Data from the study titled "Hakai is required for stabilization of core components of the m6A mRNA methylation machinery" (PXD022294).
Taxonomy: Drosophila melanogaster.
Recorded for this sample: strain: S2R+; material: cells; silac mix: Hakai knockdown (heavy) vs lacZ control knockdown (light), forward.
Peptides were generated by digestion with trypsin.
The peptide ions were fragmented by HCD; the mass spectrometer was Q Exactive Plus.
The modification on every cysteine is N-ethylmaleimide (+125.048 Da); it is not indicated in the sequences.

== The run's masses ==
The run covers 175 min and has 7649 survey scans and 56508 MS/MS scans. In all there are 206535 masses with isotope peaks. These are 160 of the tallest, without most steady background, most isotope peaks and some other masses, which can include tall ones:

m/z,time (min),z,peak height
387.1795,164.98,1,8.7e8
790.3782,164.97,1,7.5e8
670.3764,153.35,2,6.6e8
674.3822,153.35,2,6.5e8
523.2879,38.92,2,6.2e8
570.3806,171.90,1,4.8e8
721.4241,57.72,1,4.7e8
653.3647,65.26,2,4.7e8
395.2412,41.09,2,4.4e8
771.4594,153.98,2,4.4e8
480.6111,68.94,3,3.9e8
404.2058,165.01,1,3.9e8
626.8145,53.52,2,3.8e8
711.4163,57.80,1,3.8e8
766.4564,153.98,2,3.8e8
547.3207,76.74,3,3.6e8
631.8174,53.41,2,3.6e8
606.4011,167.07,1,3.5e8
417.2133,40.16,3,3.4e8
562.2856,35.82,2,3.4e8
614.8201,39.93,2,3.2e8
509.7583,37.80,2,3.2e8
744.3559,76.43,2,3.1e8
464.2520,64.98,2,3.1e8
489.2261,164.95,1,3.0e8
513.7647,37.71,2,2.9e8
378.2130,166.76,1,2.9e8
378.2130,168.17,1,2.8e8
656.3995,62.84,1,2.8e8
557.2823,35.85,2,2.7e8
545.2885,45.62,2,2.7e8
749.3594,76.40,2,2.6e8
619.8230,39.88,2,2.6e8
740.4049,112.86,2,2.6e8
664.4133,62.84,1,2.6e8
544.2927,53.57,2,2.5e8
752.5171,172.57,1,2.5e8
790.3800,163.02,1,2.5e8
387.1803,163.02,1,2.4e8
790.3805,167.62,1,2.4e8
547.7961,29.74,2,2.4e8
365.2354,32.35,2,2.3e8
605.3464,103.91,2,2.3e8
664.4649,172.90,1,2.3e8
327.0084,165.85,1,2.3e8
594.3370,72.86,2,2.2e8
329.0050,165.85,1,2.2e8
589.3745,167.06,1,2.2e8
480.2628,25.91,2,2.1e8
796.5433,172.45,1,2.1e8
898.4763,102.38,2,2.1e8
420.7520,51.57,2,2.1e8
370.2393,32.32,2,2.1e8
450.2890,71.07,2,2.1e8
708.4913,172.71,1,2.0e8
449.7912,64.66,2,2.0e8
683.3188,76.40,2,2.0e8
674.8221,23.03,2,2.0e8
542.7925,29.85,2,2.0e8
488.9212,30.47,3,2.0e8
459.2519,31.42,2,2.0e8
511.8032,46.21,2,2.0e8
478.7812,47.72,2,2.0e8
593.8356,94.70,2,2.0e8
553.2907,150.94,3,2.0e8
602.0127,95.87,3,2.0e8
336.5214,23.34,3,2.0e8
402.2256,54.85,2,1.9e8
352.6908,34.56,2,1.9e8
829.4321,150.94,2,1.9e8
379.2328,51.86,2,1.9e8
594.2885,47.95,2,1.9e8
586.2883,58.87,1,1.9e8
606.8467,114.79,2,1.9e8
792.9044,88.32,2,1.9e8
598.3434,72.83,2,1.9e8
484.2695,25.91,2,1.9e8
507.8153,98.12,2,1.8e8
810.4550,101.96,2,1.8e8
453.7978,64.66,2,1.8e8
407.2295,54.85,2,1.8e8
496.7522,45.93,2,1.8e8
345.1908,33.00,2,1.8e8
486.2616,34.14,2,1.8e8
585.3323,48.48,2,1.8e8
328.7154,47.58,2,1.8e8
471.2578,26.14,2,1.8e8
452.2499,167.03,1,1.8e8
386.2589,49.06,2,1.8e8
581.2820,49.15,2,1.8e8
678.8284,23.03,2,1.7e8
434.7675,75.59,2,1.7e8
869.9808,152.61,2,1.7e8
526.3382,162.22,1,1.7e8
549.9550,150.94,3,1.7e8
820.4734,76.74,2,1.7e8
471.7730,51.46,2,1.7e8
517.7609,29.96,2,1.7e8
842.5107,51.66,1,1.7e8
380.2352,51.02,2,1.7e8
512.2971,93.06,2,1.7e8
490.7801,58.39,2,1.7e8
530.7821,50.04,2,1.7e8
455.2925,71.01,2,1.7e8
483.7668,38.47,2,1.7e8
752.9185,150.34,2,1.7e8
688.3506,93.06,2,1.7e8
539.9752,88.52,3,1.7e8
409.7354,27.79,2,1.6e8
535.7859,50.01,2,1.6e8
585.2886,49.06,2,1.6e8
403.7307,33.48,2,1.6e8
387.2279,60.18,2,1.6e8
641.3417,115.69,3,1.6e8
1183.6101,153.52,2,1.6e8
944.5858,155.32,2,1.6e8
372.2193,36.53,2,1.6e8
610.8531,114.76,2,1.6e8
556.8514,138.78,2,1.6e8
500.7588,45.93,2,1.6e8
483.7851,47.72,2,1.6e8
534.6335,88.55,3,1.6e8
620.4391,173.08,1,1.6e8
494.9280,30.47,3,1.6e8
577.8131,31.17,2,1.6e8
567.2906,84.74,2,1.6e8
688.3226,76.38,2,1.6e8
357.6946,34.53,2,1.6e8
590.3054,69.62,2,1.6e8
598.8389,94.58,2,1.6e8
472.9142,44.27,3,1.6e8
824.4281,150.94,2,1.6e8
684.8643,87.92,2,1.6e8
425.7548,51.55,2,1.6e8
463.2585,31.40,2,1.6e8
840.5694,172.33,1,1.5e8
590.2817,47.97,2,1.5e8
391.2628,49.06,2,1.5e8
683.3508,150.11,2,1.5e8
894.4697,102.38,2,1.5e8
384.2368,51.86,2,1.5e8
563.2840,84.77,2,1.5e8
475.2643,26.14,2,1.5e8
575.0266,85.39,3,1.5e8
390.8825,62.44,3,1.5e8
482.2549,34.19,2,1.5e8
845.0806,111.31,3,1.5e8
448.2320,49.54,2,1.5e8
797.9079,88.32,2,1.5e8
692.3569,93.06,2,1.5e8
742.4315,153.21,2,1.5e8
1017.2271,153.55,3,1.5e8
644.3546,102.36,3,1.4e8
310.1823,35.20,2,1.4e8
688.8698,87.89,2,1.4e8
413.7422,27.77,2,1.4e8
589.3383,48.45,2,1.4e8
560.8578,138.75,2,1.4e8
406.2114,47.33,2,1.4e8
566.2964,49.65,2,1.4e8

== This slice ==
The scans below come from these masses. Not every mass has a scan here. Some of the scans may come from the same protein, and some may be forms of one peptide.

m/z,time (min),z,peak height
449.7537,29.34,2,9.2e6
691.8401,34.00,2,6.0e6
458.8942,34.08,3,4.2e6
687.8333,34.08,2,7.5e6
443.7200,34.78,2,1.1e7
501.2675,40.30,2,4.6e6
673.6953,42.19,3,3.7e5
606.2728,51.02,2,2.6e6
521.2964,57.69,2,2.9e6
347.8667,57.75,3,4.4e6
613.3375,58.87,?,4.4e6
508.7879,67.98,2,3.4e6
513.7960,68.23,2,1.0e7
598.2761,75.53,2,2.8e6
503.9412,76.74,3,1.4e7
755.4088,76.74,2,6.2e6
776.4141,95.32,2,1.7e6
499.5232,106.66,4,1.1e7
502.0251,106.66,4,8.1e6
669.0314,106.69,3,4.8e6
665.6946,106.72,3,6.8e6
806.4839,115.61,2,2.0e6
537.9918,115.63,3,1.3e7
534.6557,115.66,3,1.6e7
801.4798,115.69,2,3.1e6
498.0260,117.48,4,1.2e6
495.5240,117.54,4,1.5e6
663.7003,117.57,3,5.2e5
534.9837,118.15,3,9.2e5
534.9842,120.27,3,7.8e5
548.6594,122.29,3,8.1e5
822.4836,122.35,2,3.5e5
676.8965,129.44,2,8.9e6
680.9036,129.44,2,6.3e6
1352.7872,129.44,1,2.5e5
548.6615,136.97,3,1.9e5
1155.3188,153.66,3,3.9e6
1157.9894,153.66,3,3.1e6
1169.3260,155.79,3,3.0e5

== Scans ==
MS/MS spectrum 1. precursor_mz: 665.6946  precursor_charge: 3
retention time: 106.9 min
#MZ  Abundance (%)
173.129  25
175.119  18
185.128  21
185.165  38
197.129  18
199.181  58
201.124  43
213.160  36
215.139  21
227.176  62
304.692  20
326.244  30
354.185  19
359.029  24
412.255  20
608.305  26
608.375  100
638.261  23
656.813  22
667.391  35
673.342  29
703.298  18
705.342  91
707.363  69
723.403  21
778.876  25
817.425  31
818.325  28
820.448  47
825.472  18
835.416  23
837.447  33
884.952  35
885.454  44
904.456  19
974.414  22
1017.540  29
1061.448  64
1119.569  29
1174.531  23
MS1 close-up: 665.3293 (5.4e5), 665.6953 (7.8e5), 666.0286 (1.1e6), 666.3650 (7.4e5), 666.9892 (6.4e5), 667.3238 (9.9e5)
Explained peaks: 705.34 [y12^2], 227.18 [b2], 199.18 [a2], 885.45 [y15^2 13C], 884.95 [y15^2], 326.24 [b3], 673.34 [y12-64^2], 778.88 [y13^2], 835.42 [y14^2], 656.81 [y11^2], 175.12 [y1]
Likeliest peptide: ILVLFPHVNEGHFAVM[Oxidation]R
Conf.: 90%

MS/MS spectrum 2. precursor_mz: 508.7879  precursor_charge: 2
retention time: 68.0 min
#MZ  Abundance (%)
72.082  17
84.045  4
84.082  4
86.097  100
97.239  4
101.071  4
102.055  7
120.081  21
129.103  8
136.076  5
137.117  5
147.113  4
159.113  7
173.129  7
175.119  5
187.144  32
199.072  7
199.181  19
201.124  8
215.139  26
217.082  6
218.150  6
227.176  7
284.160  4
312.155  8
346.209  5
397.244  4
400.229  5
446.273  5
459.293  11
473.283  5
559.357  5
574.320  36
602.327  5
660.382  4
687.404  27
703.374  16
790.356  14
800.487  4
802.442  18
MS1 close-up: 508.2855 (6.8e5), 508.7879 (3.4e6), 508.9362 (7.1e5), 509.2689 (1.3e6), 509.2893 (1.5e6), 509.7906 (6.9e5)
Explained peaks: 86.10 [immonium L/I], 574.32 [y5], 687.40 [y6], 199.18 [internal II-28], 459.29 [y4], 201.12 [y2-17], 312.16 [b3-18], 129.10 [y1-18], 227.18 [internal II], 199.07 [b2-18], 102.06 [a1], 217.08 [b2], 218.15 [y2], 346.21 [y3], 84.05 [immonium E-18], 147.11 [y1], 800.49 [y7], 84.08 [immonium K-17], 101.07 [immonium Q]
Likeliest peptide: ESIIDIQAK
Conf.: 90%
Likely co-fragmented peptide: TLVTELANR/2 at m/z 508.79, with 175.12 [y1], 215.14 [b2], 473.28 [y4], 602.33 [y5], 703.37 [y6], 802.44 [y7]

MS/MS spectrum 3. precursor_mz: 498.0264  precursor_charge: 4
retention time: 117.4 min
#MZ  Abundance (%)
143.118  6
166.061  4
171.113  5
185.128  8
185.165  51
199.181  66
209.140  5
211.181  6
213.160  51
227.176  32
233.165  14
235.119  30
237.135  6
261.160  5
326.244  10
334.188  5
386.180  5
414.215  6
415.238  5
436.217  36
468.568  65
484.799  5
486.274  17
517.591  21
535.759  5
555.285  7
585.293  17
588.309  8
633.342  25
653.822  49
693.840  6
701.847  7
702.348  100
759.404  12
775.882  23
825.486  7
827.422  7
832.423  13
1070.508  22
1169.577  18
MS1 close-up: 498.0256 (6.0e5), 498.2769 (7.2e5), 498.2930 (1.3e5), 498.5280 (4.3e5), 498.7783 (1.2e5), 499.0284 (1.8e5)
Against scan 1, this peptide measures about 5.99 Da lighter. Shared peaks include that scan's b2 and b3. Moved by the same mass, divided by the ion's charge: that scan's y11^2 to 653.82, y12^2 to 702.35, y13^2 to 775.88, y14^2 to 832.42.
Explained peaks: 702.35 [y12^2], 199.18 [a2], 468.57 [y12^3], 213.16 [internal LV], 185.17 [internal LV-28], 653.82 [y11^2], 436.22 [y11^3], 227.18 [b2], 235.12 [internal PH], 633.34 [y5], 775.88 [y13^2], 1070.51 [y9], 517.59 [y13^3], 1169.58 [y10], 585.29 [y10^2], 486.27 [y4], 233.17 [internal LF-28], 832.42 [y14^2], 326.24 [b3], 185.13 [y1], 588.31 [y15^3], 827.42 [y7], 555.29 [y14^3], 143.12 [internal AV-28], 237.14 [internal HV], 693.84 [y12-17^2], 414.22 [y7^2], 334.19 [internal PHV], 415.24 [y3], 261.16 [internal LF], 209.14 [internal HV-28], 535.76 [y9^2], 171.11 [internal AV]
Likeliest peptide: ILVLFPHVNEGHFAVMR[Label:13C(6)15N(4)]
Conf.: 99%

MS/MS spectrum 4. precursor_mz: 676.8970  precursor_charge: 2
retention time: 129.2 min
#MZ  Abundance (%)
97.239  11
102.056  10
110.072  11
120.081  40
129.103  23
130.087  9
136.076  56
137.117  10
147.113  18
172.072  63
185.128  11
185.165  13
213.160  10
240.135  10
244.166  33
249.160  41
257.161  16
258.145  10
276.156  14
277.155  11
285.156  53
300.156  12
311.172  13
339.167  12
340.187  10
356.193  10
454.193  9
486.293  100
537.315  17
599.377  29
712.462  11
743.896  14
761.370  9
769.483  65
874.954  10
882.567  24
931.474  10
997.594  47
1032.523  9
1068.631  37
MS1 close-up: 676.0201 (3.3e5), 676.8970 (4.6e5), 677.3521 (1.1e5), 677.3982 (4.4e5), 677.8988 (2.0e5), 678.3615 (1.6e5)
Explained peaks: 486.29 [y4], 769.48 [y7], 172.07 [b2], 285.16 [b3], 997.59 [y9], 1068.63 [y10], 599.38 [y5], 882.57 [y8], 129.10 [y1-18], 147.11 [y1], 257.16 [a3], 276.16 [y2], 339.17 [b4-17], 300.16 [internal LAD], 185.13 [internal LA], 712.46 [y6], 356.19 [b4], 340.19 [internal PIE], 102.06 [immonium E], 258.15 [y2-18], 130.09 [y1-17], 454.19 [b5-17]
Likeliest peptide: GNLADLGLLPIEK
Conf.: 99%

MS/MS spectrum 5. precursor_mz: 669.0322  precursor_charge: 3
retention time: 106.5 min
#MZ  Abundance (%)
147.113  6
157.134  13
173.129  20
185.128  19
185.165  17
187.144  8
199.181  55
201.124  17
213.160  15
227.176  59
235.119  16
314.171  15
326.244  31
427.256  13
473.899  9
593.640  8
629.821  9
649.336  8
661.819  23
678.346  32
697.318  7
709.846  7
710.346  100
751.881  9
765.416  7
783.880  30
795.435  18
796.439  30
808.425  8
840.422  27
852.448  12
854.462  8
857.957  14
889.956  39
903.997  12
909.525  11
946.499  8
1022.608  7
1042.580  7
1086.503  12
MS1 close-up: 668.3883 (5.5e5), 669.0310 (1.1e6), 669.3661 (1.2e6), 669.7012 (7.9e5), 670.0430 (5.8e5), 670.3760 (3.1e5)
Against scan 1, the neutral mass is about 10.01 Da heavier. The peaks in common include that scan's b2 and b3. Shifted by that mass, divided by the ion's charge: that scan's y1 to 185.13, y11^2 to 661.82, y12^2 to 710.35, y13^2 to 783.88, y14^2 to 840.42.
Explained peaks: 710.35 [y12^2], 227.18 [b2], 199.18 [a2], 889.96 [y15^2], 678.35 [y12-64^2], 326.24 [b3], 783.88 [y13^2], 840.42 [y14^2], 661.82 [y11^2], 185.13 [y1], 185.17 [internal LV-28], 235.12 [internal PH], 213.16 [internal LV], 857.96 [y15-64^2], 1086.50 [y9], 629.82 [y11-64^2], 751.88 [y13-64^2], 946.50 [y16^2], 593.64 [y15^3], 808.43 [y14-64^2], 649.34 [y5]
Likeliest peptide: ILVLFPHVNEGHFAVM[Oxidation]R[Label:13C(6)15N(4)]
Conf.: 99%

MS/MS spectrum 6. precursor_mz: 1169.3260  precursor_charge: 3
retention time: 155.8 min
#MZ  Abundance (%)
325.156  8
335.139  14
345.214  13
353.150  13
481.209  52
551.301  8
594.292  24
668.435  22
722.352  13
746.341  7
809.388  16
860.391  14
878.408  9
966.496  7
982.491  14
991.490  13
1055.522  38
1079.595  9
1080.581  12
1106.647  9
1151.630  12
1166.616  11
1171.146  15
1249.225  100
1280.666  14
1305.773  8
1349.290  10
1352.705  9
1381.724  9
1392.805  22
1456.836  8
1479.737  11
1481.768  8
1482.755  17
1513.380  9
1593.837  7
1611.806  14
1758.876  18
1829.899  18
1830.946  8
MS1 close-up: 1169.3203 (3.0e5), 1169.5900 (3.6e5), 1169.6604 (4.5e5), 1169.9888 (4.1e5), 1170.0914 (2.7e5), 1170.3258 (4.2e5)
Explained peaks: 1249.23 [y23^2], 481.21 [b3], 594.29 [b4], 668.44 [y6], 1392.81 [y26^2], 809.39 [b6], 335.14 [b2-18], 345.21 [y3], 991.49 [b8-18], 353.15 [b2], 722.35 [b5], 1349.29 [y25^2], 1513.38 [y28^2], 878.41 [b7-18], 1305.77 [y24^2], 325.16 [a2], 1456.84 [y27^2]
Likeliest peptide: [Acetyl]-YFQLQSSIPELQASQLSVLLLNSHVPLITPK
Conf.: 40%

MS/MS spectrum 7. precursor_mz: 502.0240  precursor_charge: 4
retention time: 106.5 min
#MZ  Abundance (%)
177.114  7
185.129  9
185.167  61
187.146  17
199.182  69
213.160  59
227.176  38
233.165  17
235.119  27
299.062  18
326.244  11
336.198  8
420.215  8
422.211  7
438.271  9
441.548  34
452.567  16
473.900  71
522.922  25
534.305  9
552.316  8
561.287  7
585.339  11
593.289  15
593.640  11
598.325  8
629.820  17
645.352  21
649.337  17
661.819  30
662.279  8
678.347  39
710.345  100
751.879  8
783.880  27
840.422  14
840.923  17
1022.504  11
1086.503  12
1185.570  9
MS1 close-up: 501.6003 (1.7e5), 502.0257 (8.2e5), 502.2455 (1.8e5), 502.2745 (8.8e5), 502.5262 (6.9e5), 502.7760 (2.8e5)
The same neutral mass as scan 5, at another charge and at about the same time. The peaks in common include that scan's y1, y5, y9, y11^2, y12^2, y13^2, y14^2 and y15^3.
Explained peaks: 710.35 [y12^2], 473.90 [y12^3], 199.18 [a2], 185.17 [internal LV-28], 213.16 [internal LV], 678.35 [y12-64^2], 227.18 [b2], 441.55 [y11^3], 661.82 [y11^2], 783.88 [y13^2], 235.12 [internal PH], 522.92 [y13^3], 840.92 [y14^2 13C], 629.82 [y11-64^2], 649.34 [y5], 593.29 [y10^2], 840.42 [y14^2], 1086.50 [y9], 326.24 [b3], 585.34 [y5-64], 1022.50 [y9-64], 593.64 [y15^3], 438.27 [y4-64], 1185.57 [y10], 185.13 [y1], 751.88 [y13-64^2], 561.29 [y10-64^2], 422.21 [y7^2]
Likeliest peptide: ILVLFPHVNEGHFAVM[Oxidation]R[Label:13C(6)15N(4)]
Conf.: 99%

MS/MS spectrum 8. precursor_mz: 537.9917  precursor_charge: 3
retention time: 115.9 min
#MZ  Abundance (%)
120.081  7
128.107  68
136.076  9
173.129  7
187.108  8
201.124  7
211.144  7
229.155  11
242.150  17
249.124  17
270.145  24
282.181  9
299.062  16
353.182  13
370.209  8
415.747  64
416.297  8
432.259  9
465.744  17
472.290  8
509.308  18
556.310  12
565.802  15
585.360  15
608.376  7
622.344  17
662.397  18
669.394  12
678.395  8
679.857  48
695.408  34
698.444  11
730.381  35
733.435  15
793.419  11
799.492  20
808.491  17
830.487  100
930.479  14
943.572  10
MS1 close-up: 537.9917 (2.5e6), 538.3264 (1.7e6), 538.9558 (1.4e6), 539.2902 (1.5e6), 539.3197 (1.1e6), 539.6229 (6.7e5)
Explained peaks: 830.49 [y8], 415.75 [y8^2], 662.40 [y6], 733.44 [y7], 669.39 [b6], 556.31 [b5], 943.57 [y9], 282.18 [b3-18], 187.11 [b2], 472.29 [y9^2], 370.21 [internal IQQ]
Likeliest peptide: VSIQQIIPAGGLHIR[Label:13C(6)15N(4)]
Conf.: 90%

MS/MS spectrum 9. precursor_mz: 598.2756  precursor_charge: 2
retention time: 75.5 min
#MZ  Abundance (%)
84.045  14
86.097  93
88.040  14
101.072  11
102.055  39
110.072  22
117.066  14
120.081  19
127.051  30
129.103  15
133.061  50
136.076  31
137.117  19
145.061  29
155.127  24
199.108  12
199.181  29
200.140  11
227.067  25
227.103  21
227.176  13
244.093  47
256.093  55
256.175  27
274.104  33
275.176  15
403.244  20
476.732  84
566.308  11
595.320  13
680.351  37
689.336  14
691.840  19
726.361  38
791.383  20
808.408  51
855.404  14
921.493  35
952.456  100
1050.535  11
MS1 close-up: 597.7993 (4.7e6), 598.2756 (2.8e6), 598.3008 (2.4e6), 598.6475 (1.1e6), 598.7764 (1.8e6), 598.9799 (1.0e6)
Explained peaks: 952.46 [y8], 476.73 [y8^2], 244.09 [b2], 102.06 [immonium E], 726.36 [y6], 256.18 [y2-18], 227.07 [b2-17], 120.08 [immonium F], 855.40 [y7], 88.04 [a1], 84.05 [immonium E-18], 595.32 [y5], 101.07 [immonium Q]
Likeliest peptide: DQPEMSFSVR
Conf.: 90%

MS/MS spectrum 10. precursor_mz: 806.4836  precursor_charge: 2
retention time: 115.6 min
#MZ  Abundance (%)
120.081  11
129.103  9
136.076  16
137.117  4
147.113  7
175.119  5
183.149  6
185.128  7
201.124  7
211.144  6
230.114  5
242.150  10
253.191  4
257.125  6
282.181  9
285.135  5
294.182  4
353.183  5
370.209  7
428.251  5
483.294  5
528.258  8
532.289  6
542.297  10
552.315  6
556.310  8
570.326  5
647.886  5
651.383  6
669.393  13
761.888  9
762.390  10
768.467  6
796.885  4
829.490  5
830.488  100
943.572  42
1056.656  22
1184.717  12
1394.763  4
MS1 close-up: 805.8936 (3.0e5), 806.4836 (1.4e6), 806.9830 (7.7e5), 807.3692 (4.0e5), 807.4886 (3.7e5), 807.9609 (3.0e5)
Same neutral mass as scan 8, in a different charge state and at about the same time. Shared peaks include that scan's b5, b6, y8 and y9.
Explained peaks: 830.49 [y8], 943.57 [y9], 1056.66 [y10], 669.39 [b6], 1184.72 [y11], 242.15 [internal IQ], 282.18 [b3-18], 556.31 [b5], 370.21 [internal IQQ], 185.13 [y1], 201.12 [internal SI], 183.15 [internal IP-28], 651.38 [b6-18], 257.13 [internal QQ], 211.14 [internal IP], 428.25 [b4], 483.29 [internal IQQI]
Likeliest peptide: VSIQQIIPAGGLHIR[Label:13C(6)15N(4)]
Conf.: 90%

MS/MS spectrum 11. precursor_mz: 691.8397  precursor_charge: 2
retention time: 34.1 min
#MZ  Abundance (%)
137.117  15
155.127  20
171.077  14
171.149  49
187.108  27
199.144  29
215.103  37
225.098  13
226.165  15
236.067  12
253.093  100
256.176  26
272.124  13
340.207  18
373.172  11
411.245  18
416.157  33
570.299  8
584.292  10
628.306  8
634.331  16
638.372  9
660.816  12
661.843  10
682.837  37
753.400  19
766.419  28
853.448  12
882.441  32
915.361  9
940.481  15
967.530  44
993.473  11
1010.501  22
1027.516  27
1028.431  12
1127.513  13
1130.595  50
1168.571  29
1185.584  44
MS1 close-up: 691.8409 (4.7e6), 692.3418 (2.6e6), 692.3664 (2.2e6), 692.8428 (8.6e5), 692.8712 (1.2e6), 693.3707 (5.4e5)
Explained peaks: 253.09 [b2], 1130.60 [y10], 967.53 [y9], 682.84 [precursor-18^2], 416.16 [b3], 256.18 [y2], 155.13 [y1], 634.33 [y11^2], 137.12 [y1-18], 225.10 [a2], 1127.51 [b10], 915.36 [b8]
Likeliest peptide: DHYGGQEQLVTK[Label:13C(6)15N(2)]
Conf.: 90%

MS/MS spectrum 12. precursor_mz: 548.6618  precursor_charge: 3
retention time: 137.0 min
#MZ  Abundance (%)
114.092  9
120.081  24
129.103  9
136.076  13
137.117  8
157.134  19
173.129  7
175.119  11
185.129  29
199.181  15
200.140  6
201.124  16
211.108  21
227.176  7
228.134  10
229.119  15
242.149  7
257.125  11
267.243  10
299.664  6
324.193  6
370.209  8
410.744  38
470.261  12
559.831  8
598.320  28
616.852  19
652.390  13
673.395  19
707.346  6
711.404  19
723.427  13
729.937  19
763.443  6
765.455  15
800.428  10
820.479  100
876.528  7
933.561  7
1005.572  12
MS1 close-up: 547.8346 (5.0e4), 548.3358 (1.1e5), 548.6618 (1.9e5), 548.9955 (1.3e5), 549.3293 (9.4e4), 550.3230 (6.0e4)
Explained peaks: 820.48 [y8], 410.74 [y8^2], 598.32 [b5], 211.11 [b2-18], 711.40 [b6], 201.12 [a2], 229.12 [b2], 199.18 [internal II-28], 652.39 [y6], 723.43 [y7], 470.26 [b4], 175.12 [y1], 257.13 [internal QQ], 228.13 [internal GGL], 114.09 [a1], 370.21 [internal IQQ], 227.18 [internal II], 933.56 [y9], 242.15 [internal IQ], 324.19 [b3-18]
Likeliest peptide: [Acetyl]-VSIQQIIPAGGLHIR
Conf.: 90%

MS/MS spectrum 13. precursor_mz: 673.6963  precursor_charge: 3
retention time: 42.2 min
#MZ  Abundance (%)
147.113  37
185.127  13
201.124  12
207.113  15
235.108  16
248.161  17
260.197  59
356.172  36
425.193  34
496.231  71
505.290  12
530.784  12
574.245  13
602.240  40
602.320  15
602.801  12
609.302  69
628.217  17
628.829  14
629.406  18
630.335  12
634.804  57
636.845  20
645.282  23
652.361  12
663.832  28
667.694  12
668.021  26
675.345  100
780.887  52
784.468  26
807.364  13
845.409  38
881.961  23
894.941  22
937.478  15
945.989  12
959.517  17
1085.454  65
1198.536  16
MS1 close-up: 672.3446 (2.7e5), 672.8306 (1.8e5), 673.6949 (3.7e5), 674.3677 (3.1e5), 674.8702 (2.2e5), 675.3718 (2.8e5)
Explained peaks: 147.11 [y1], 668.02 [precursor-17^3], 881.96 [y15^2], 959.52 [y9], 248.16 [y2], 937.48 [y16-17^2], 530.78 [b8^2], 667.69 [precursor-18^3], 945.99 [y16^2]
Likeliest peptide: KQFIKDHYGGQEQLVTK
Conf.: 90%

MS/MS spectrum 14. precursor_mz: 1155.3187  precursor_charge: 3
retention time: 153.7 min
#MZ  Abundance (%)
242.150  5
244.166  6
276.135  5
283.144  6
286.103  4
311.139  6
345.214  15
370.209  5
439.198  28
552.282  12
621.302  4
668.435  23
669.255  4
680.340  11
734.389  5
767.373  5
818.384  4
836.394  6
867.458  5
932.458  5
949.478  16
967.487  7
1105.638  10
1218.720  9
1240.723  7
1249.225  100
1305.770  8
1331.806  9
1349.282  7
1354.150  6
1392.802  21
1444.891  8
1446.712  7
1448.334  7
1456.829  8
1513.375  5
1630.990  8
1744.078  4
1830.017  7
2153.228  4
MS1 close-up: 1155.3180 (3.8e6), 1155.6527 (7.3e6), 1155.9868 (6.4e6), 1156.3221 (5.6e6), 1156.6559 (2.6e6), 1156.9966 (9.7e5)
Explained peaks: 1249.23 [y23^2], 439.20 [b3], 668.44 [y6], 1392.80 [y26^2], 949.48 [b8-18], 345.21 [y3], 552.28 [b4], 680.34 [b5], 1105.64 [y10], 1218.72 [y11], 1331.81 [y12], 1444.89 [y13], 1456.83 [y27^2], 1305.77 [y24^2], 1630.99 [y15], 1349.28 [y25^2], 967.49 [b8], 311.14 [b2], 244.17 [y2], 283.14 [a2], 836.39 [b7-18], 767.37 [b6], 276.14 [internal FQ], 242.15 [internal QL], 370.21 [internal QLQ], 1513.38 [y28^2], 1744.08 [y16]
Likeliest peptide: YFQLQSSIPELQASQLSVLLLNSHVPLITPK
Conf.: 99%

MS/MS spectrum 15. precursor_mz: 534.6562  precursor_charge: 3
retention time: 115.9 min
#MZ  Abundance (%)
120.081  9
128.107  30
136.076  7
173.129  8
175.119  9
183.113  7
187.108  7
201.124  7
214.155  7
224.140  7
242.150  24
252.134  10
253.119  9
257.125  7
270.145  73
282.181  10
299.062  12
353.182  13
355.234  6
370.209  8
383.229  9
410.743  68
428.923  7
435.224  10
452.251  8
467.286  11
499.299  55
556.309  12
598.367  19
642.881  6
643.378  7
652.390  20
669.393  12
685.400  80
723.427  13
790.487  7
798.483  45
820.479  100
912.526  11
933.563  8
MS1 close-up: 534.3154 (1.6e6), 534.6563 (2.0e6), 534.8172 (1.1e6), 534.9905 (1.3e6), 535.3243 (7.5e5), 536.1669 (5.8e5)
Compared with scan 10, this peptide measures about 10.01 Da lighter. Recurring here: that scan's b5 and b6. Moved by the same mass: scan 10's y1 to 175.12, y8 to 820.48, y9 to 933.56.
Explained peaks: 820.48 [y8], 410.74 [y8^2], 652.39 [y6], 723.43 [y7], 556.31 [b5], 669.39 [b6], 467.29 [y9^2], 282.18 [b3-18], 175.12 [y1], 933.56 [y9], 370.21 [internal IQQ], 643.38 [y12-17^2], 187.11 [b2], 355.23 [internal QII]
Likeliest peptide: VSIQQIIPAGGLHIR
Conf.: 99%

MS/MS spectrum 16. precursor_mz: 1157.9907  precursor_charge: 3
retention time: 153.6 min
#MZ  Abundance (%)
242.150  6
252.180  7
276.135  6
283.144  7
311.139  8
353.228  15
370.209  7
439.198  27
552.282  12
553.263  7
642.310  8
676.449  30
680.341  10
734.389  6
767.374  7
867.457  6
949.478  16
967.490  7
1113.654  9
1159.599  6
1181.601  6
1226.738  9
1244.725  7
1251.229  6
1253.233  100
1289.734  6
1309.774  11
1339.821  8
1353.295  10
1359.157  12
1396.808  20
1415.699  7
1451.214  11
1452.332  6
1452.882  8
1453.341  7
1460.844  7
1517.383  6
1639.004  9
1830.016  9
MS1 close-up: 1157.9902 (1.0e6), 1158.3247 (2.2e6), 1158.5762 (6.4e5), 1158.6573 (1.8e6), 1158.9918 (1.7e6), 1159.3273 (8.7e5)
Relative to scan 14, the neutral mass is about 8.02 Da heavier. Recurring here: scan 14's b2, b3, b4, b5, b6 and b8. Shifted by that mass: scan 14's y2 to 252.18, y3 to 353.23, y6 to 676.45, y10 to 1113.65, y11 to 1226.74.
Explained peaks: 1253.23 [y23^2], 676.45 [y6], 439.20 [b3], 1396.81 [y26^2], 949.48 [b8-18], 353.23 [y3], 552.28 [b4], 1309.77 [y24^2], 1353.30 [y25^2], 680.34 [b5], 1226.74 [y11], 1113.65 [y10], 1639.00 [y15], 1339.82 [y12], 311.14 [b2], 1244.73 [y23-17^2], 767.37 [b6], 283.14 [a2], 252.18 [y2], 1460.84 [y27^2], 967.49 [b8], 370.21 [internal QLQ], 276.14 [internal FQ], 1452.33 [y27-17^2], 1517.38 [y28^2], 242.15 [internal QL]
Likeliest peptide: YFQLQSSIPELQASQLSVLLLNSHVPLITPK[Label:13C(6)15N(2)]
Conf.: 99%

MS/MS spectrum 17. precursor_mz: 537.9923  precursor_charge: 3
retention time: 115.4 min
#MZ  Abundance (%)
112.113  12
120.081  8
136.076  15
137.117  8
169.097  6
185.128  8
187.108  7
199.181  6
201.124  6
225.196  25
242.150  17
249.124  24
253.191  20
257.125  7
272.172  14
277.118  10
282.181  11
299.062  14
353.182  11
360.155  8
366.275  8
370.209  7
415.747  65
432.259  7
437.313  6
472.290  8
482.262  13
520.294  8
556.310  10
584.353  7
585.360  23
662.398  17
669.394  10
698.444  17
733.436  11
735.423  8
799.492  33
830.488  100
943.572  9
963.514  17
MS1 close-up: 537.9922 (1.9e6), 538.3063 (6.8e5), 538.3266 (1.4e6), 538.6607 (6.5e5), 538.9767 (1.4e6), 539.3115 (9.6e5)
Same precursor as scan 8 and at about the same time. The peaks in common include scan 8's b5, b6, y6, y7, y8, y8^2, y9 and y9^2.
Explained peaks: 830.49 [y8], 415.75 [y8^2], 662.40 [y6], 242.15 [internal IQ], 282.18 [b3-18], 733.44 [y7], 556.31 [b5], 669.39 [b6], 943.57 [y9], 185.13 [y1], 472.29 [y9^2], 187.11 [b2], 584.35 [y11-17^2], 257.13 [internal QQ], 370.21 [internal IQQ], 169.10 [b2-18], 201.12 [internal SI]
Likeliest peptide: VSIQQIIPAGGLHIR[Label:13C(6)15N(4)]
Conf.: 99%

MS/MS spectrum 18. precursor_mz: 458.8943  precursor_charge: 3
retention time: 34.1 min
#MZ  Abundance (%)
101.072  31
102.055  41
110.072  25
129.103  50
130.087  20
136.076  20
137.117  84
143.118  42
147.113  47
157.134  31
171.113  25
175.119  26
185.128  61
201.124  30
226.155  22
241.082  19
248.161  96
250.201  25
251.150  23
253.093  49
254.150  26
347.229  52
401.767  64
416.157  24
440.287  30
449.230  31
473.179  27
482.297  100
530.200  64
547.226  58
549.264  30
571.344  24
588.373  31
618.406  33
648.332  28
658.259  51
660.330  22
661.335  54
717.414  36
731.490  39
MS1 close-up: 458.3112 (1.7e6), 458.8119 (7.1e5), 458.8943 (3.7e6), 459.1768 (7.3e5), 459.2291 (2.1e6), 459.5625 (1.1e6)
Explained peaks: 248.16 [y2], 530.20 [b5], 347.23 [y3], 658.26 [b6], 129.10 [y1-18], 253.09 [b2], 147.11 [y1], 102.06 [immonium E], 717.41 [y6], 101.07 [immonium Q], 588.37 [y5], 473.18 [b4], 110.07 [immonium H], 571.34 [y5-17], 416.16 [b3], 136.08 [immonium Y], 130.09 [y1-17]
Likeliest peptide: DHYGGQEQLVTK
Conf.: 99%

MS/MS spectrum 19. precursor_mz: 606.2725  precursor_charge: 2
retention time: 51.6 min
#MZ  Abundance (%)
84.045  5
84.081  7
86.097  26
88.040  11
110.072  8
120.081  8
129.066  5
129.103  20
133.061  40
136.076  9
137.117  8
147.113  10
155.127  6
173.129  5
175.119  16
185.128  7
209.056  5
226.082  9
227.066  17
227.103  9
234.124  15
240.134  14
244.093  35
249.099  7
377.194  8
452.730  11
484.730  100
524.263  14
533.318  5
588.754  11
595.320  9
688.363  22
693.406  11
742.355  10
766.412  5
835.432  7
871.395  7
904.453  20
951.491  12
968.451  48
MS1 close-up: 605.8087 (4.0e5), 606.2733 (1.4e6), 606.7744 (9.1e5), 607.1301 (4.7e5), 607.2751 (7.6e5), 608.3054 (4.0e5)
Relative to scan 9, the neutral mass is about 15.99 Da heavier. Recurring here: that scan's b2 and y5. Shifted by that mass, divided by the ion's charge: that scan's y6 to 742.36, y7 to 871.40, y8 to 968.45, y8^2 to 484.73.
Explained peaks: 484.73 [y8^2], 968.45 [y8], 244.09 [b2], 904.45 [y8-64], 227.07 [b2-17], 175.12 [y1], 88.04 [a1], 452.73 [y8-64^2], 742.36 [y6], 226.08 [b2-18], 227.10 [internal PE], 595.32 [y5], 120.08 [immonium F], 871.40 [y7], 84.05 [immonium E-18]
Likeliest peptide: DQPEM[Oxidation]SFSVR
Conf.: 99%

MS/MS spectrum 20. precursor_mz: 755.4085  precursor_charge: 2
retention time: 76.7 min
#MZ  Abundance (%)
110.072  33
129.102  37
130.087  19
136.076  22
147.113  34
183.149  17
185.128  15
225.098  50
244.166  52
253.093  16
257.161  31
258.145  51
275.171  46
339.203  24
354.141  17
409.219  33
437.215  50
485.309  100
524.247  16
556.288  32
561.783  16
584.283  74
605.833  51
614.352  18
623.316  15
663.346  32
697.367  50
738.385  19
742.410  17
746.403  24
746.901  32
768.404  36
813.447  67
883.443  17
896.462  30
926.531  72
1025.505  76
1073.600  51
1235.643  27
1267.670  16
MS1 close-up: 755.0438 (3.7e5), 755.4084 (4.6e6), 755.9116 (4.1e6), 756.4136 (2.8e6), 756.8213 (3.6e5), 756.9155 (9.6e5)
Explained peaks: 485.31 [y4], 1025.51 [b9], 584.28 [b5], 926.53 [y8], 813.45 [y7], 258.15 [y2-17], 1073.60 [y9], 605.83 [y10^2], 437.22 [b4], 697.37 [b6], 225.10 [internal DH-28], 275.17 [y2], 129.10 [y1-18], 768.40 [b7], 147.11 [y1], 409.22 [a4], 110.07 [immonium H], 663.35 [y11^2], 746.90 [precursor-17^2], 556.29 [a5], 257.16 [y2-18], 896.46 [b8], 1235.64 [b11], 746.40 [precursor-18^2], 339.20 [internal PIQ], 130.09 [y1-17], 614.35 [y5], 742.41 [y6], 561.78 [b10^2], 253.09 [internal DH], 185.13 [b2]
Likeliest peptide: ALDHFLAQEPIQK
Conf.: 99%

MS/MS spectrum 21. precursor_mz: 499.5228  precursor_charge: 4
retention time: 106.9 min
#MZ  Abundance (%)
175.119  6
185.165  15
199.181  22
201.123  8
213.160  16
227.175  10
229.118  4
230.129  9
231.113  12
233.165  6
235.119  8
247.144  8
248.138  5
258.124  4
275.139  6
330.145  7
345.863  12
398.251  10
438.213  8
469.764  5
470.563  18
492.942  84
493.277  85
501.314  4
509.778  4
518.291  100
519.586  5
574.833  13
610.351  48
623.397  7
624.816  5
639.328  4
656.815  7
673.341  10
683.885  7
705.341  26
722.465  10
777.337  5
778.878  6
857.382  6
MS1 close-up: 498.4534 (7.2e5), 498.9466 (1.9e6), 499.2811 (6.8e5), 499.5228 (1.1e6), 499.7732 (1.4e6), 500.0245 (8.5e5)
Same neutral mass as scan 1, at another charge and at about the same time. Recurring here: that scan's b2, y1, y11^2, y12^2 and y13^2.
Explained peaks: 610.35 [b11^2], 705.34 [y12^2], 199.18 [a2], 470.56 [y12^3], 227.18 [b2], 673.34 [y12-64^2], 438.21 [y11^3], 656.82 [y11^2], 175.12 [y1], 778.88 [y13^2], 519.59 [y13^3], 624.82 [y11-64^2], 639.33 [y5]
Likeliest peptide: ILVLFPHVNEGHFAVM[Oxidation]R
Conf.: 90%

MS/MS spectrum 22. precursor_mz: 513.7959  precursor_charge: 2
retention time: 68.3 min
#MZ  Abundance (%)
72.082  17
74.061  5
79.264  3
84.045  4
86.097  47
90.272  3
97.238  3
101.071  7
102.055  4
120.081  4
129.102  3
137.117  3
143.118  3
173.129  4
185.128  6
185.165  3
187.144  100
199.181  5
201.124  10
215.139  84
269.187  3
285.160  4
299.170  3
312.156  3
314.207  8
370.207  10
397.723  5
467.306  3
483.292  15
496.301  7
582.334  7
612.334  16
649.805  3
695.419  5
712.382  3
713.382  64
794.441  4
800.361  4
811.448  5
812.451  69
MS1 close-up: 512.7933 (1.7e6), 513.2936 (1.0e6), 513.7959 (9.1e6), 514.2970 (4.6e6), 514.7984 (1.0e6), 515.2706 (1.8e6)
Explained peaks: 187.14 [a2], 215.14 [b2], 812.45 [y7], 713.38 [y6], 86.10 [immonium L/I], 72.08 [immonium V], 612.33 [y5], 483.29 [y4], 201.12 [internal VT], 370.21 [y3], 314.21 [b3], 185.13 [y1], 74.06 [a1], 397.72 [y7-18^2], 102.06 [immonium E], 84.05 [immonium E-18], 173.13 [internal VT-28], 794.44 [y7-18], 299.17 [y2]
Likeliest peptide: TLVTELANR[Label:13C(6)15N(4)]
Conf.: 99%

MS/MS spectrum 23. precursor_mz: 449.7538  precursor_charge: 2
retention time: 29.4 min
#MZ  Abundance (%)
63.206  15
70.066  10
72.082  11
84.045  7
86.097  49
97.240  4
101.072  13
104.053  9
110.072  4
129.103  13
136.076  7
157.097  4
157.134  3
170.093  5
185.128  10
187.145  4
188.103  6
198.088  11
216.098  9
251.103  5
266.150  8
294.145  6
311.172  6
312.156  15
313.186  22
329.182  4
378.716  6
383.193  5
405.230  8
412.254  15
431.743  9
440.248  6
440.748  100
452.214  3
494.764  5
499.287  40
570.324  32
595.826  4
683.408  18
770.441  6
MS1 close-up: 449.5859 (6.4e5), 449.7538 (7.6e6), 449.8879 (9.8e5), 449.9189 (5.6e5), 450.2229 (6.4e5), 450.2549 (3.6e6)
Explained peaks: 440.75 [precursor-18^2], 86.10 [immonium L/I], 499.29 [y5], 570.32 [y6], 313.19 [y3], 683.41 [y7], 312.16 [b3-17], 412.25 [y4], 129.10 [internal VG-28], 101.07 [a1], 198.09 [b2-18], 72.08 [immonium V], 185.13 [y1], 216.10 [b2], 84.05 [immonium Q-17], 188.10 [a2], 770.44 [y8], 311.17 [b3-18], 383.19 [b4-17], 329.18 [b3], 157.10 [internal VG]
Likeliest peptide: QSLASVGAR[Label:13C(6)15N(4)]
Conf.: 99%

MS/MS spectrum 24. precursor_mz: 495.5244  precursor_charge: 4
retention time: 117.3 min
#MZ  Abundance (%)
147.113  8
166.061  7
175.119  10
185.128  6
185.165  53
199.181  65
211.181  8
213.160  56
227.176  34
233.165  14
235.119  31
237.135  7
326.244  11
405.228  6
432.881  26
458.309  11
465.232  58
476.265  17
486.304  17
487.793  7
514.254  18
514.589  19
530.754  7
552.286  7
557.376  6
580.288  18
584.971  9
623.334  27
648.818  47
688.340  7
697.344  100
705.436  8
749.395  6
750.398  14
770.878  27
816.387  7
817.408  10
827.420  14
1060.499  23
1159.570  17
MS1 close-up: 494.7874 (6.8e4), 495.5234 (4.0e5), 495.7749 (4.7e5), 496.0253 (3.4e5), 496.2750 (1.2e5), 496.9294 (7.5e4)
Against scan 3, this peptide measures about 10.01 Da lighter. Recurring here: scan 3's b2 and b3. Shifted by that mass: that scan's y1 to 175.12, y3 to 405.23, y4 to 476.27, y5 to 623.33, y7 to 817.41.
Explained peaks: 697.34 [y12^2], 199.18 [a2], 465.23 [y12^3], 213.16 [internal LV], 185.17 [internal LV-28], 648.82 [y11^2], 227.18 [b2], 235.12 [internal PH], 623.33 [y5], 770.88 [y13^2], 432.88 [y11^3], 1060.50 [y9], 514.59 [y13^3 13C], 580.29 [y10^2], 514.25 [y13^3], 476.27 [y4], 1159.57 [y10], 827.42 [y14^2], 326.24 [b3], 175.12 [y1], 817.41 [y7], 584.97 [y15^3], 237.14 [internal HV], 530.75 [y9^2], 688.34 [y12-18^2], 405.23 [y3]
Likeliest peptide: ILVLFPHVNEGHFAVMR
Conf.: 99%

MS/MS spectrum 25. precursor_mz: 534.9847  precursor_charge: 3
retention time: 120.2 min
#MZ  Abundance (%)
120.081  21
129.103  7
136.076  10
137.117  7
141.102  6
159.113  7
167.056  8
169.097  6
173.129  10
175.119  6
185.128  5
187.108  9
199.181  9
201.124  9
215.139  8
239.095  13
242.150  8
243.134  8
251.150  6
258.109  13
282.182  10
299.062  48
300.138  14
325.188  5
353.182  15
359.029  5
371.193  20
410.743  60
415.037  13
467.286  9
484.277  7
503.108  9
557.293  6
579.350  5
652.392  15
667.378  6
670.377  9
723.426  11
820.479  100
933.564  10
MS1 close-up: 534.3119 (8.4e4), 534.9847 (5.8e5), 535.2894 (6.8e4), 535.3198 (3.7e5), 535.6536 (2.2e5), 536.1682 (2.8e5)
Against scan 15, the neutral mass is about 0.99 Da heavier. Shared peaks include scan 15's b2, y1, y6, y7, y8, y8^2, y9 and y9^2. Moved by the same mass: that scan's b5 to 557.29, b6 to 670.38.
Explained peaks: 820.48 [y8], 410.74 [y8^2], 371.19 [internal IQQ[Deamidated]], 652.39 [y6], 258.11 [internal QQ[Deamidated]], 723.43 [y7], 173.13 [internal SI-28], 933.56 [y9], 282.18 [b3-18], 187.11 [b2], 467.29 [y9^2], 670.38 [b6], 201.12 [internal SI], 243.13 [internal Q[Deamidated]I], 215.14 [internal Q[Deamidated]I-28], 242.15 [internal IQ], 159.11 [a2], 484.28 [internal IQQ[Deamidated]I], 175.12 [y1], 557.29 [b5], 169.10 [b2-18], 251.15 [internal LH]
Likeliest peptide: VSIQQ[Deamidated]IIPAGGLHIR
Conf.: 50%
Lower-ranked matches: VSIQ[Deamidated]QIIPAGGLHIR (confidence 45%)
Same sequence; the site is what is uncertain.

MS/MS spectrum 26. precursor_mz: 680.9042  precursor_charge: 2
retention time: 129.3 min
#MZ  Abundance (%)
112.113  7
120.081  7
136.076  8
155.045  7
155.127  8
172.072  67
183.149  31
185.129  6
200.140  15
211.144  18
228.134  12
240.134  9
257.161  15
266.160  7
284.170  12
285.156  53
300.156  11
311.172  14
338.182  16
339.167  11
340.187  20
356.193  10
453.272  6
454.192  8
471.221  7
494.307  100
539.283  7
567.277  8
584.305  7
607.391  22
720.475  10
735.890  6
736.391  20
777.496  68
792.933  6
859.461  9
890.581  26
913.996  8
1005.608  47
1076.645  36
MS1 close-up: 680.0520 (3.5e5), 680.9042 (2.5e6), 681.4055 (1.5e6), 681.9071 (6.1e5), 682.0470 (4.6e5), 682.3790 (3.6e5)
Compared with scan 4, the neutral mass is about 8.01 Da heavier. Recurring here: scan 4's b2, b3 and b4. Shifted by that mass: scan 4's y1 to 155.13, y2 to 284.17, y4 to 494.31, y5 to 607.39, y6 to 720.48.
Explained peaks: 494.31 [y4], 777.50 [y7], 172.07 [b2], 285.16 [b3], 1005.61 [y9], 1076.65 [y10], 183.15 [internal LP-28], 890.58 [y8], 607.39 [y5], 340.19 [internal PIE], 211.14 [internal LP], 338.18 [b4-18], 200.14 [internal NL-28], 257.16 [a3], 228.13 [internal NL], 284.17 [y2], 300.16 [internal LAD], 339.17 [b4-17], 720.48 [y6], 356.19 [b4], 454.19 [b5-17], 567.28 [b6-17], 155.13 [y1], 155.05 [b2-17], 266.16 [y2-18], 471.22 [b5], 584.31 [b6], 185.13 [internal LA], 453.27 [internal LPIE]
Likeliest peptide: GNLADLGLLPIEK[Label:13C(6)15N(2)]
Conf.: 99%

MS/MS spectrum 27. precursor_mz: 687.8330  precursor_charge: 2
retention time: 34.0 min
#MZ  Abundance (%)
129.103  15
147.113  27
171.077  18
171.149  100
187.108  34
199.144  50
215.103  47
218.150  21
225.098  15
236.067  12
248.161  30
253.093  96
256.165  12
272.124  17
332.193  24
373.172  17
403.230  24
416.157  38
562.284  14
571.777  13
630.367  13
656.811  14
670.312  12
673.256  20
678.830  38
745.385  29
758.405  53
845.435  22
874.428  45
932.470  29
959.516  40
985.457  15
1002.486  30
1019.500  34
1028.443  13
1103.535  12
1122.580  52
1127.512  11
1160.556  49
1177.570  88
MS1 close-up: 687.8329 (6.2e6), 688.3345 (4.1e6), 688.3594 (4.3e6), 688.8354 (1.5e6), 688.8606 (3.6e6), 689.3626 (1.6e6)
The same neutral mass as scan 18, in a different charge state and at about the same time. The peaks in common include scan 18's b2, b3, y1 and y2.
Explained peaks: 253.09 [b2], 1122.58 [y10], 959.52 [y9], 416.16 [b3], 678.83 [precursor-18^2], 248.16 [y2], 147.11 [y1], 225.10 [a2], 129.10 [y1-18], 1028.44 [b9], 1127.51 [b10]
Likeliest peptide: DHYGGQEQLVTK
Conf.: 90%
Likely co-fragmented peptide: VVGTSSSPVGASEAK/2 at m/z 688.36, with 199.14 [b2], 218.15 [y2], 256.17 [b3], 562.28 [y6], 758.41 [y8], 845.44 [y9], 932.47 [y10], 1019.50 [y11], 1177.57 [y13]

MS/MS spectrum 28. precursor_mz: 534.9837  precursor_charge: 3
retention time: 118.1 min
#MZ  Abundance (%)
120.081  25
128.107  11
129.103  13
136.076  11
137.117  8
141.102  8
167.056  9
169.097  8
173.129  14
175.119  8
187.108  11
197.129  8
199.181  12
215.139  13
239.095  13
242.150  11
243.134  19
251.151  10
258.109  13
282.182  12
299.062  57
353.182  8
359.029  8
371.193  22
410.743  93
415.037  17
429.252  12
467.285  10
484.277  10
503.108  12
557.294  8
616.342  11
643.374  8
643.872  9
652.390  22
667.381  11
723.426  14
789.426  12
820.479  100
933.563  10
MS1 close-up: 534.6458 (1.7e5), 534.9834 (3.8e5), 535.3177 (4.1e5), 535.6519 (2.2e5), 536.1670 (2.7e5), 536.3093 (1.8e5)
Compared with scan 15, this peptide measures about 0.98 Da heavier. Recurring here: scan 15's b2, y1, y6, y7, y8, y8^2, y9 and y9^2. Moved by the same mass: scan 15's b5 to 557.29.
Explained peaks: 820.48 [y8], 410.74 [y8^2], 371.19 [internal IQQ[Deamidated]], 652.39 [y6], 243.13 [internal Q[Deamidated]I], 723.43 [y7], 258.11 [internal QQ[Deamidated]], 215.14 [internal Q[Deamidated]I-28], 282.18 [b3-18], 187.11 [b2], 242.15 [internal IQ], 467.29 [y9^2], 484.28 [internal IQQ[Deamidated]I], 251.15 [internal LH], 933.56 [y9], 175.12 [y1], 557.29 [b5], 169.10 [b2-18]
Likeliest peptide: VSIQQ[Deamidated]IIPAGGLHIR
Conf.: 55%
Lower-ranked matches: VSIQ[Deamidated]QIIPAGGLHIR (confidence 40%)
Same sequence; the site is what is uncertain.

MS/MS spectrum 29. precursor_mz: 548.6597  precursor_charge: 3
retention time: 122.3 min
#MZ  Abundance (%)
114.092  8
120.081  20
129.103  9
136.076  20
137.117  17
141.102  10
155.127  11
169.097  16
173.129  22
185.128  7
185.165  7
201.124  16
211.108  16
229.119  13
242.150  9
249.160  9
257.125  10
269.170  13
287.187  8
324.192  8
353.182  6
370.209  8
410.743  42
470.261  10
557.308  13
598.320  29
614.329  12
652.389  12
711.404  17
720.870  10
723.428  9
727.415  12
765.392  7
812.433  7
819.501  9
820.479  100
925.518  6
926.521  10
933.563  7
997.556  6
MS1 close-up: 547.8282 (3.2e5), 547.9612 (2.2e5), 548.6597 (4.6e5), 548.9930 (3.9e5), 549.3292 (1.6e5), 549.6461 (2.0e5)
Same precursor as scan 12, but 15 min earlier. The peaks in common include scan 12's b4, b5, b6, y6, y7, y8, y8^2 and y9.
Explained peaks: 820.48 [y8], 410.74 [y8^2], 598.32 [b5], 711.40 [b6], 201.12 [a2], 211.11 [b2-18], 169.10 [internal PA], 229.12 [b2], 652.39 [y6], 470.26 [b4], 257.13 [internal QQ], 141.10 [internal PA-28], 242.15 [internal IQ], 723.43 [y7], 114.09 [a1], 370.21 [internal IQQ], 324.19 [b3-18], 933.56 [y9]
Likeliest peptide: [Acetyl]-VSIQQIIPAGGLHIR
Conf.: 90%

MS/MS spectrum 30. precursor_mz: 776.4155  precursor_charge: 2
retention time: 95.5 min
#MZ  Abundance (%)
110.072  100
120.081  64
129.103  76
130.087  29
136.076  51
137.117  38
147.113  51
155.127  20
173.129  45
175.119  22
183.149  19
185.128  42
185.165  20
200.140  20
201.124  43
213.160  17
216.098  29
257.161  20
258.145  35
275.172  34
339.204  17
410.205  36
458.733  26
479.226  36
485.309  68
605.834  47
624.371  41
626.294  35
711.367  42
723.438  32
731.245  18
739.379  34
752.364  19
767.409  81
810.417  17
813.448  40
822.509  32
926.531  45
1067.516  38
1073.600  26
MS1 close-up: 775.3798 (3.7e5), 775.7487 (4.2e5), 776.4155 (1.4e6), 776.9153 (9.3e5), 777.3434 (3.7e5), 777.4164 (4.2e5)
Relative to scan 20, the neutral mass is about 42.01 Da heavier. Shared peaks include scan 20's y1, y2, y4, y7, y8, y9 and y10^2. Moved by the same mass: that scan's b4 to 479.23, b5 to 626.29, b6 to 739.38, b7 to 810.42, b9 to 1067.52.
Explained peaks: 110.07 [immonium H], 767.41 [precursor-18^2], 129.10 [y1-18], 485.31 [y4], 120.08 [immonium F], 147.11 [y1], 605.83 [y10^2], 926.53 [y8], 185.13 [internal LA], 813.45 [y7], 1067.52 [b9], 479.23 [b4], 258.15 [y2-17], 626.29 [b5], 275.17 [y2], 739.38 [b6], 130.09 [y1-17], 1073.60 [y9], 257.16 [y2-18], 339.20 [internal PIQ], 810.42 [b7]
Likeliest peptide: [Acetyl]-ALDHFLAQEPIQK
Conf.: 60%

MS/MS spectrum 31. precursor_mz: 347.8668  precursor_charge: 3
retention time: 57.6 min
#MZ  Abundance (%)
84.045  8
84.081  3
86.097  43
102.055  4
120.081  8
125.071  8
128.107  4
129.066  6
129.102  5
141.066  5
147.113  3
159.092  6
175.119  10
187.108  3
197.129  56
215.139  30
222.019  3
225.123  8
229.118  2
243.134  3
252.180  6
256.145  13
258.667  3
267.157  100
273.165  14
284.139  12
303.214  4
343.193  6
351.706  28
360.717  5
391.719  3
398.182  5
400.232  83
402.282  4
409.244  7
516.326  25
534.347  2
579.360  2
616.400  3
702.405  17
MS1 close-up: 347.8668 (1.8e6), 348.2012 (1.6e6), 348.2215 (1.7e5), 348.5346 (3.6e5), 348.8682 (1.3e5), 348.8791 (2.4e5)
Explained peaks: 267.16 [y6^3], 400.23 [y6^2], 86.10 [immonium L/I], 215.14 [a2], 351.71 [y5^2], 516.33 [y4], 702.41 [y5], 256.15 [internal PW-28], 284.14 [internal PW], 175.12 [y1], 84.05 [immonium E-18], 225.12 [b2-18], 159.09 [immonium W], 343.19 [y5-17^2], 398.18 [internal PWN], 402.28 [y3], 303.21 [y2], 102.06 [a1], 243.13 [b2], 258.67 [y4^2], 84.08 [immonium K-17], 391.72 [y6-17^2]
Likeliest peptide: ELPWNVKR
Conf.: 99%

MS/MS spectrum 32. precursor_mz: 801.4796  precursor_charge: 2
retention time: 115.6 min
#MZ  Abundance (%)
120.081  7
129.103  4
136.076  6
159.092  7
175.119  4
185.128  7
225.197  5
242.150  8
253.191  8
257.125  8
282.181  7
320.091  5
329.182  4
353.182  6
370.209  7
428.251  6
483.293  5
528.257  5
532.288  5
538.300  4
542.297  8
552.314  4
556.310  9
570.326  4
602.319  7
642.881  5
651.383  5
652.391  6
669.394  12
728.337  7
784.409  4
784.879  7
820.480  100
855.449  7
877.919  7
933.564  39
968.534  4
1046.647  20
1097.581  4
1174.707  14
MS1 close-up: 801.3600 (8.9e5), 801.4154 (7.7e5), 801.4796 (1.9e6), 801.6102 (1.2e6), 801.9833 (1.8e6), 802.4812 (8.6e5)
The same neutral mass as scan 15, in a different charge state and at about the same time. The peaks in common include scan 15's b5, b6, y1, y6, y8 and y9.
Explained peaks: 820.48 [y8], 933.56 [y9], 1046.65 [y10], 1174.71 [y11], 669.39 [b6], 556.31 [b5], 242.15 [internal IQ], 257.13 [internal QQ], 282.18 [b3-18], 370.21 [internal IQQ], 428.25 [b4], 652.39 [y6], 651.38 [b6-18], 483.29 [internal IQQI], 329.18 [internal SIQ], 538.30 [b5-18], 175.12 [y1]
Likeliest peptide: VSIQQIIPAGGLHIR
Conf.: 90%

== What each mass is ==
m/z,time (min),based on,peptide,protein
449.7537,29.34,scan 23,QSLASVGAR[Label:13C(6)15N(4)],Ugt317A1
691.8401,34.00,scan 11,DHYGGQEQLVTK[Label:13C(6)15N(2)],Ugt317A1
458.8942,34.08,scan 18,DHYGGQEQLVTK,Ugt317A1
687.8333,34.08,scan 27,DHYGGQEQLVTK,Ugt317A1
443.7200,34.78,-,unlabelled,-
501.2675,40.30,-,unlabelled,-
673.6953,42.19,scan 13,KQFIKDHYGGQEQLVTK,Ugt317A1
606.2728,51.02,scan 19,DQPEM[Oxidation]SFSVR,Ugt317A1
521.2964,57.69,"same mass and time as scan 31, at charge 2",ELPWNVKR,Ugt317A1
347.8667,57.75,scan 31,ELPWNVKR,Ugt317A1
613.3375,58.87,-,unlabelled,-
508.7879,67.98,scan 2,ESIIDIQAK,-
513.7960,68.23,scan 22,TLVTELANR[Label:13C(6)15N(4)],Ugt317A1
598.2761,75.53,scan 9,DQPEMSFSVR,Ugt317A1
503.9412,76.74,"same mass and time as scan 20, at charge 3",ALDHFLAQEPIQK,Ugt317A1
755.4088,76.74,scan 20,ALDHFLAQEPIQK,Ugt317A1
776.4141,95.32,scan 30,[Acetyl]-ALDHFLAQEPIQK (uncertain),"Ugt317A1, if the peptide is right"
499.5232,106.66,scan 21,ILVLFPHVNEGHFAVM[Oxidation]R,Ugt317A1
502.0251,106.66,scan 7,ILVLFPHVNEGHFAVM[Oxidation]R[Label:13C(6)15N(4)],Ugt317A1
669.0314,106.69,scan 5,ILVLFPHVNEGHFAVM[Oxidation]R[Label:13C(6)15N(4)],Ugt317A1
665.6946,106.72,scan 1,ILVLFPHVNEGHFAVM[Oxidation]R,Ugt317A1
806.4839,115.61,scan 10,VSIQQIIPAGGLHIR[Label:13C(6)15N(4)],Ugt317A1
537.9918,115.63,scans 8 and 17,VSIQQIIPAGGLHIR[Label:13C(6)15N(4)],Ugt317A1
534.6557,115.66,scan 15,VSIQQIIPAGGLHIR,Ugt317A1
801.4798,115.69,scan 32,VSIQQIIPAGGLHIR,Ugt317A1
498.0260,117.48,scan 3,ILVLFPHVNEGHFAVMR[Label:13C(6)15N(4)],Ugt317A1
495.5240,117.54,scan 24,ILVLFPHVNEGHFAVMR,Ugt317A1
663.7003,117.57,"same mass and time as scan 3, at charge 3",ILVLFPHVNEGHFAVMR[Label:13C(6)15N(4)],Ugt317A1
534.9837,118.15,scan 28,VSIQQ[Deamidated]IIPAGGLHIR (site uncertain),Ugt317A1
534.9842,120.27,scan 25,VSIQQ[Deamidated]IIPAGGLHIR (site uncertain),Ugt317A1
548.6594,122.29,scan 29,[Acetyl]-VSIQQIIPAGGLHIR,Ugt317A1
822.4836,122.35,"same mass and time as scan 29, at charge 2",[Acetyl]-VSIQQIIPAGGLHIR,Ugt317A1
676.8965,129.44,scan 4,GNLADLGLLPIEK,Ugt317A1
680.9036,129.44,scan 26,GNLADLGLLPIEK[Label:13C(6)15N(2)],Ugt317A1
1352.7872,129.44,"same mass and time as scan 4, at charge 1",GNLADLGLLPIEK,Ugt317A1
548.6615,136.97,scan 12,[Acetyl]-VSIQQIIPAGGLHIR,Ugt317A1
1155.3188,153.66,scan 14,YFQLQSSIPELQASQLSVLLLNSHVPLITPK,Ugt317A1
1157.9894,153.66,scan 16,YFQLQSSIPELQASQLSVLLLNSHVPLITPK[Label:13C(6)15N(2)],Ugt317A1
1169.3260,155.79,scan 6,[Acetyl]-YFQLQSSIPELQASQLSVLLLNSHVPLITPK (only a guess),"Ugt317A1, if the peptide is right"

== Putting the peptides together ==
- Scans 1, 3, 4, 5, 7, 8, 9, 10, 11, 12, 13, 14, 15, 16, 17, 18, 19, 20, 21, 22, 23, 24, 25, 26, 27, 28, 29, 31 and 32: 11 peptides of RE07815p (Ugt317A1, Q9W228). These scans cover residues 27-52, 93-105, 108-129, 196-205, 217-279 and 283-290 of its 529 residues. Scans 6 and 30 may belong here too.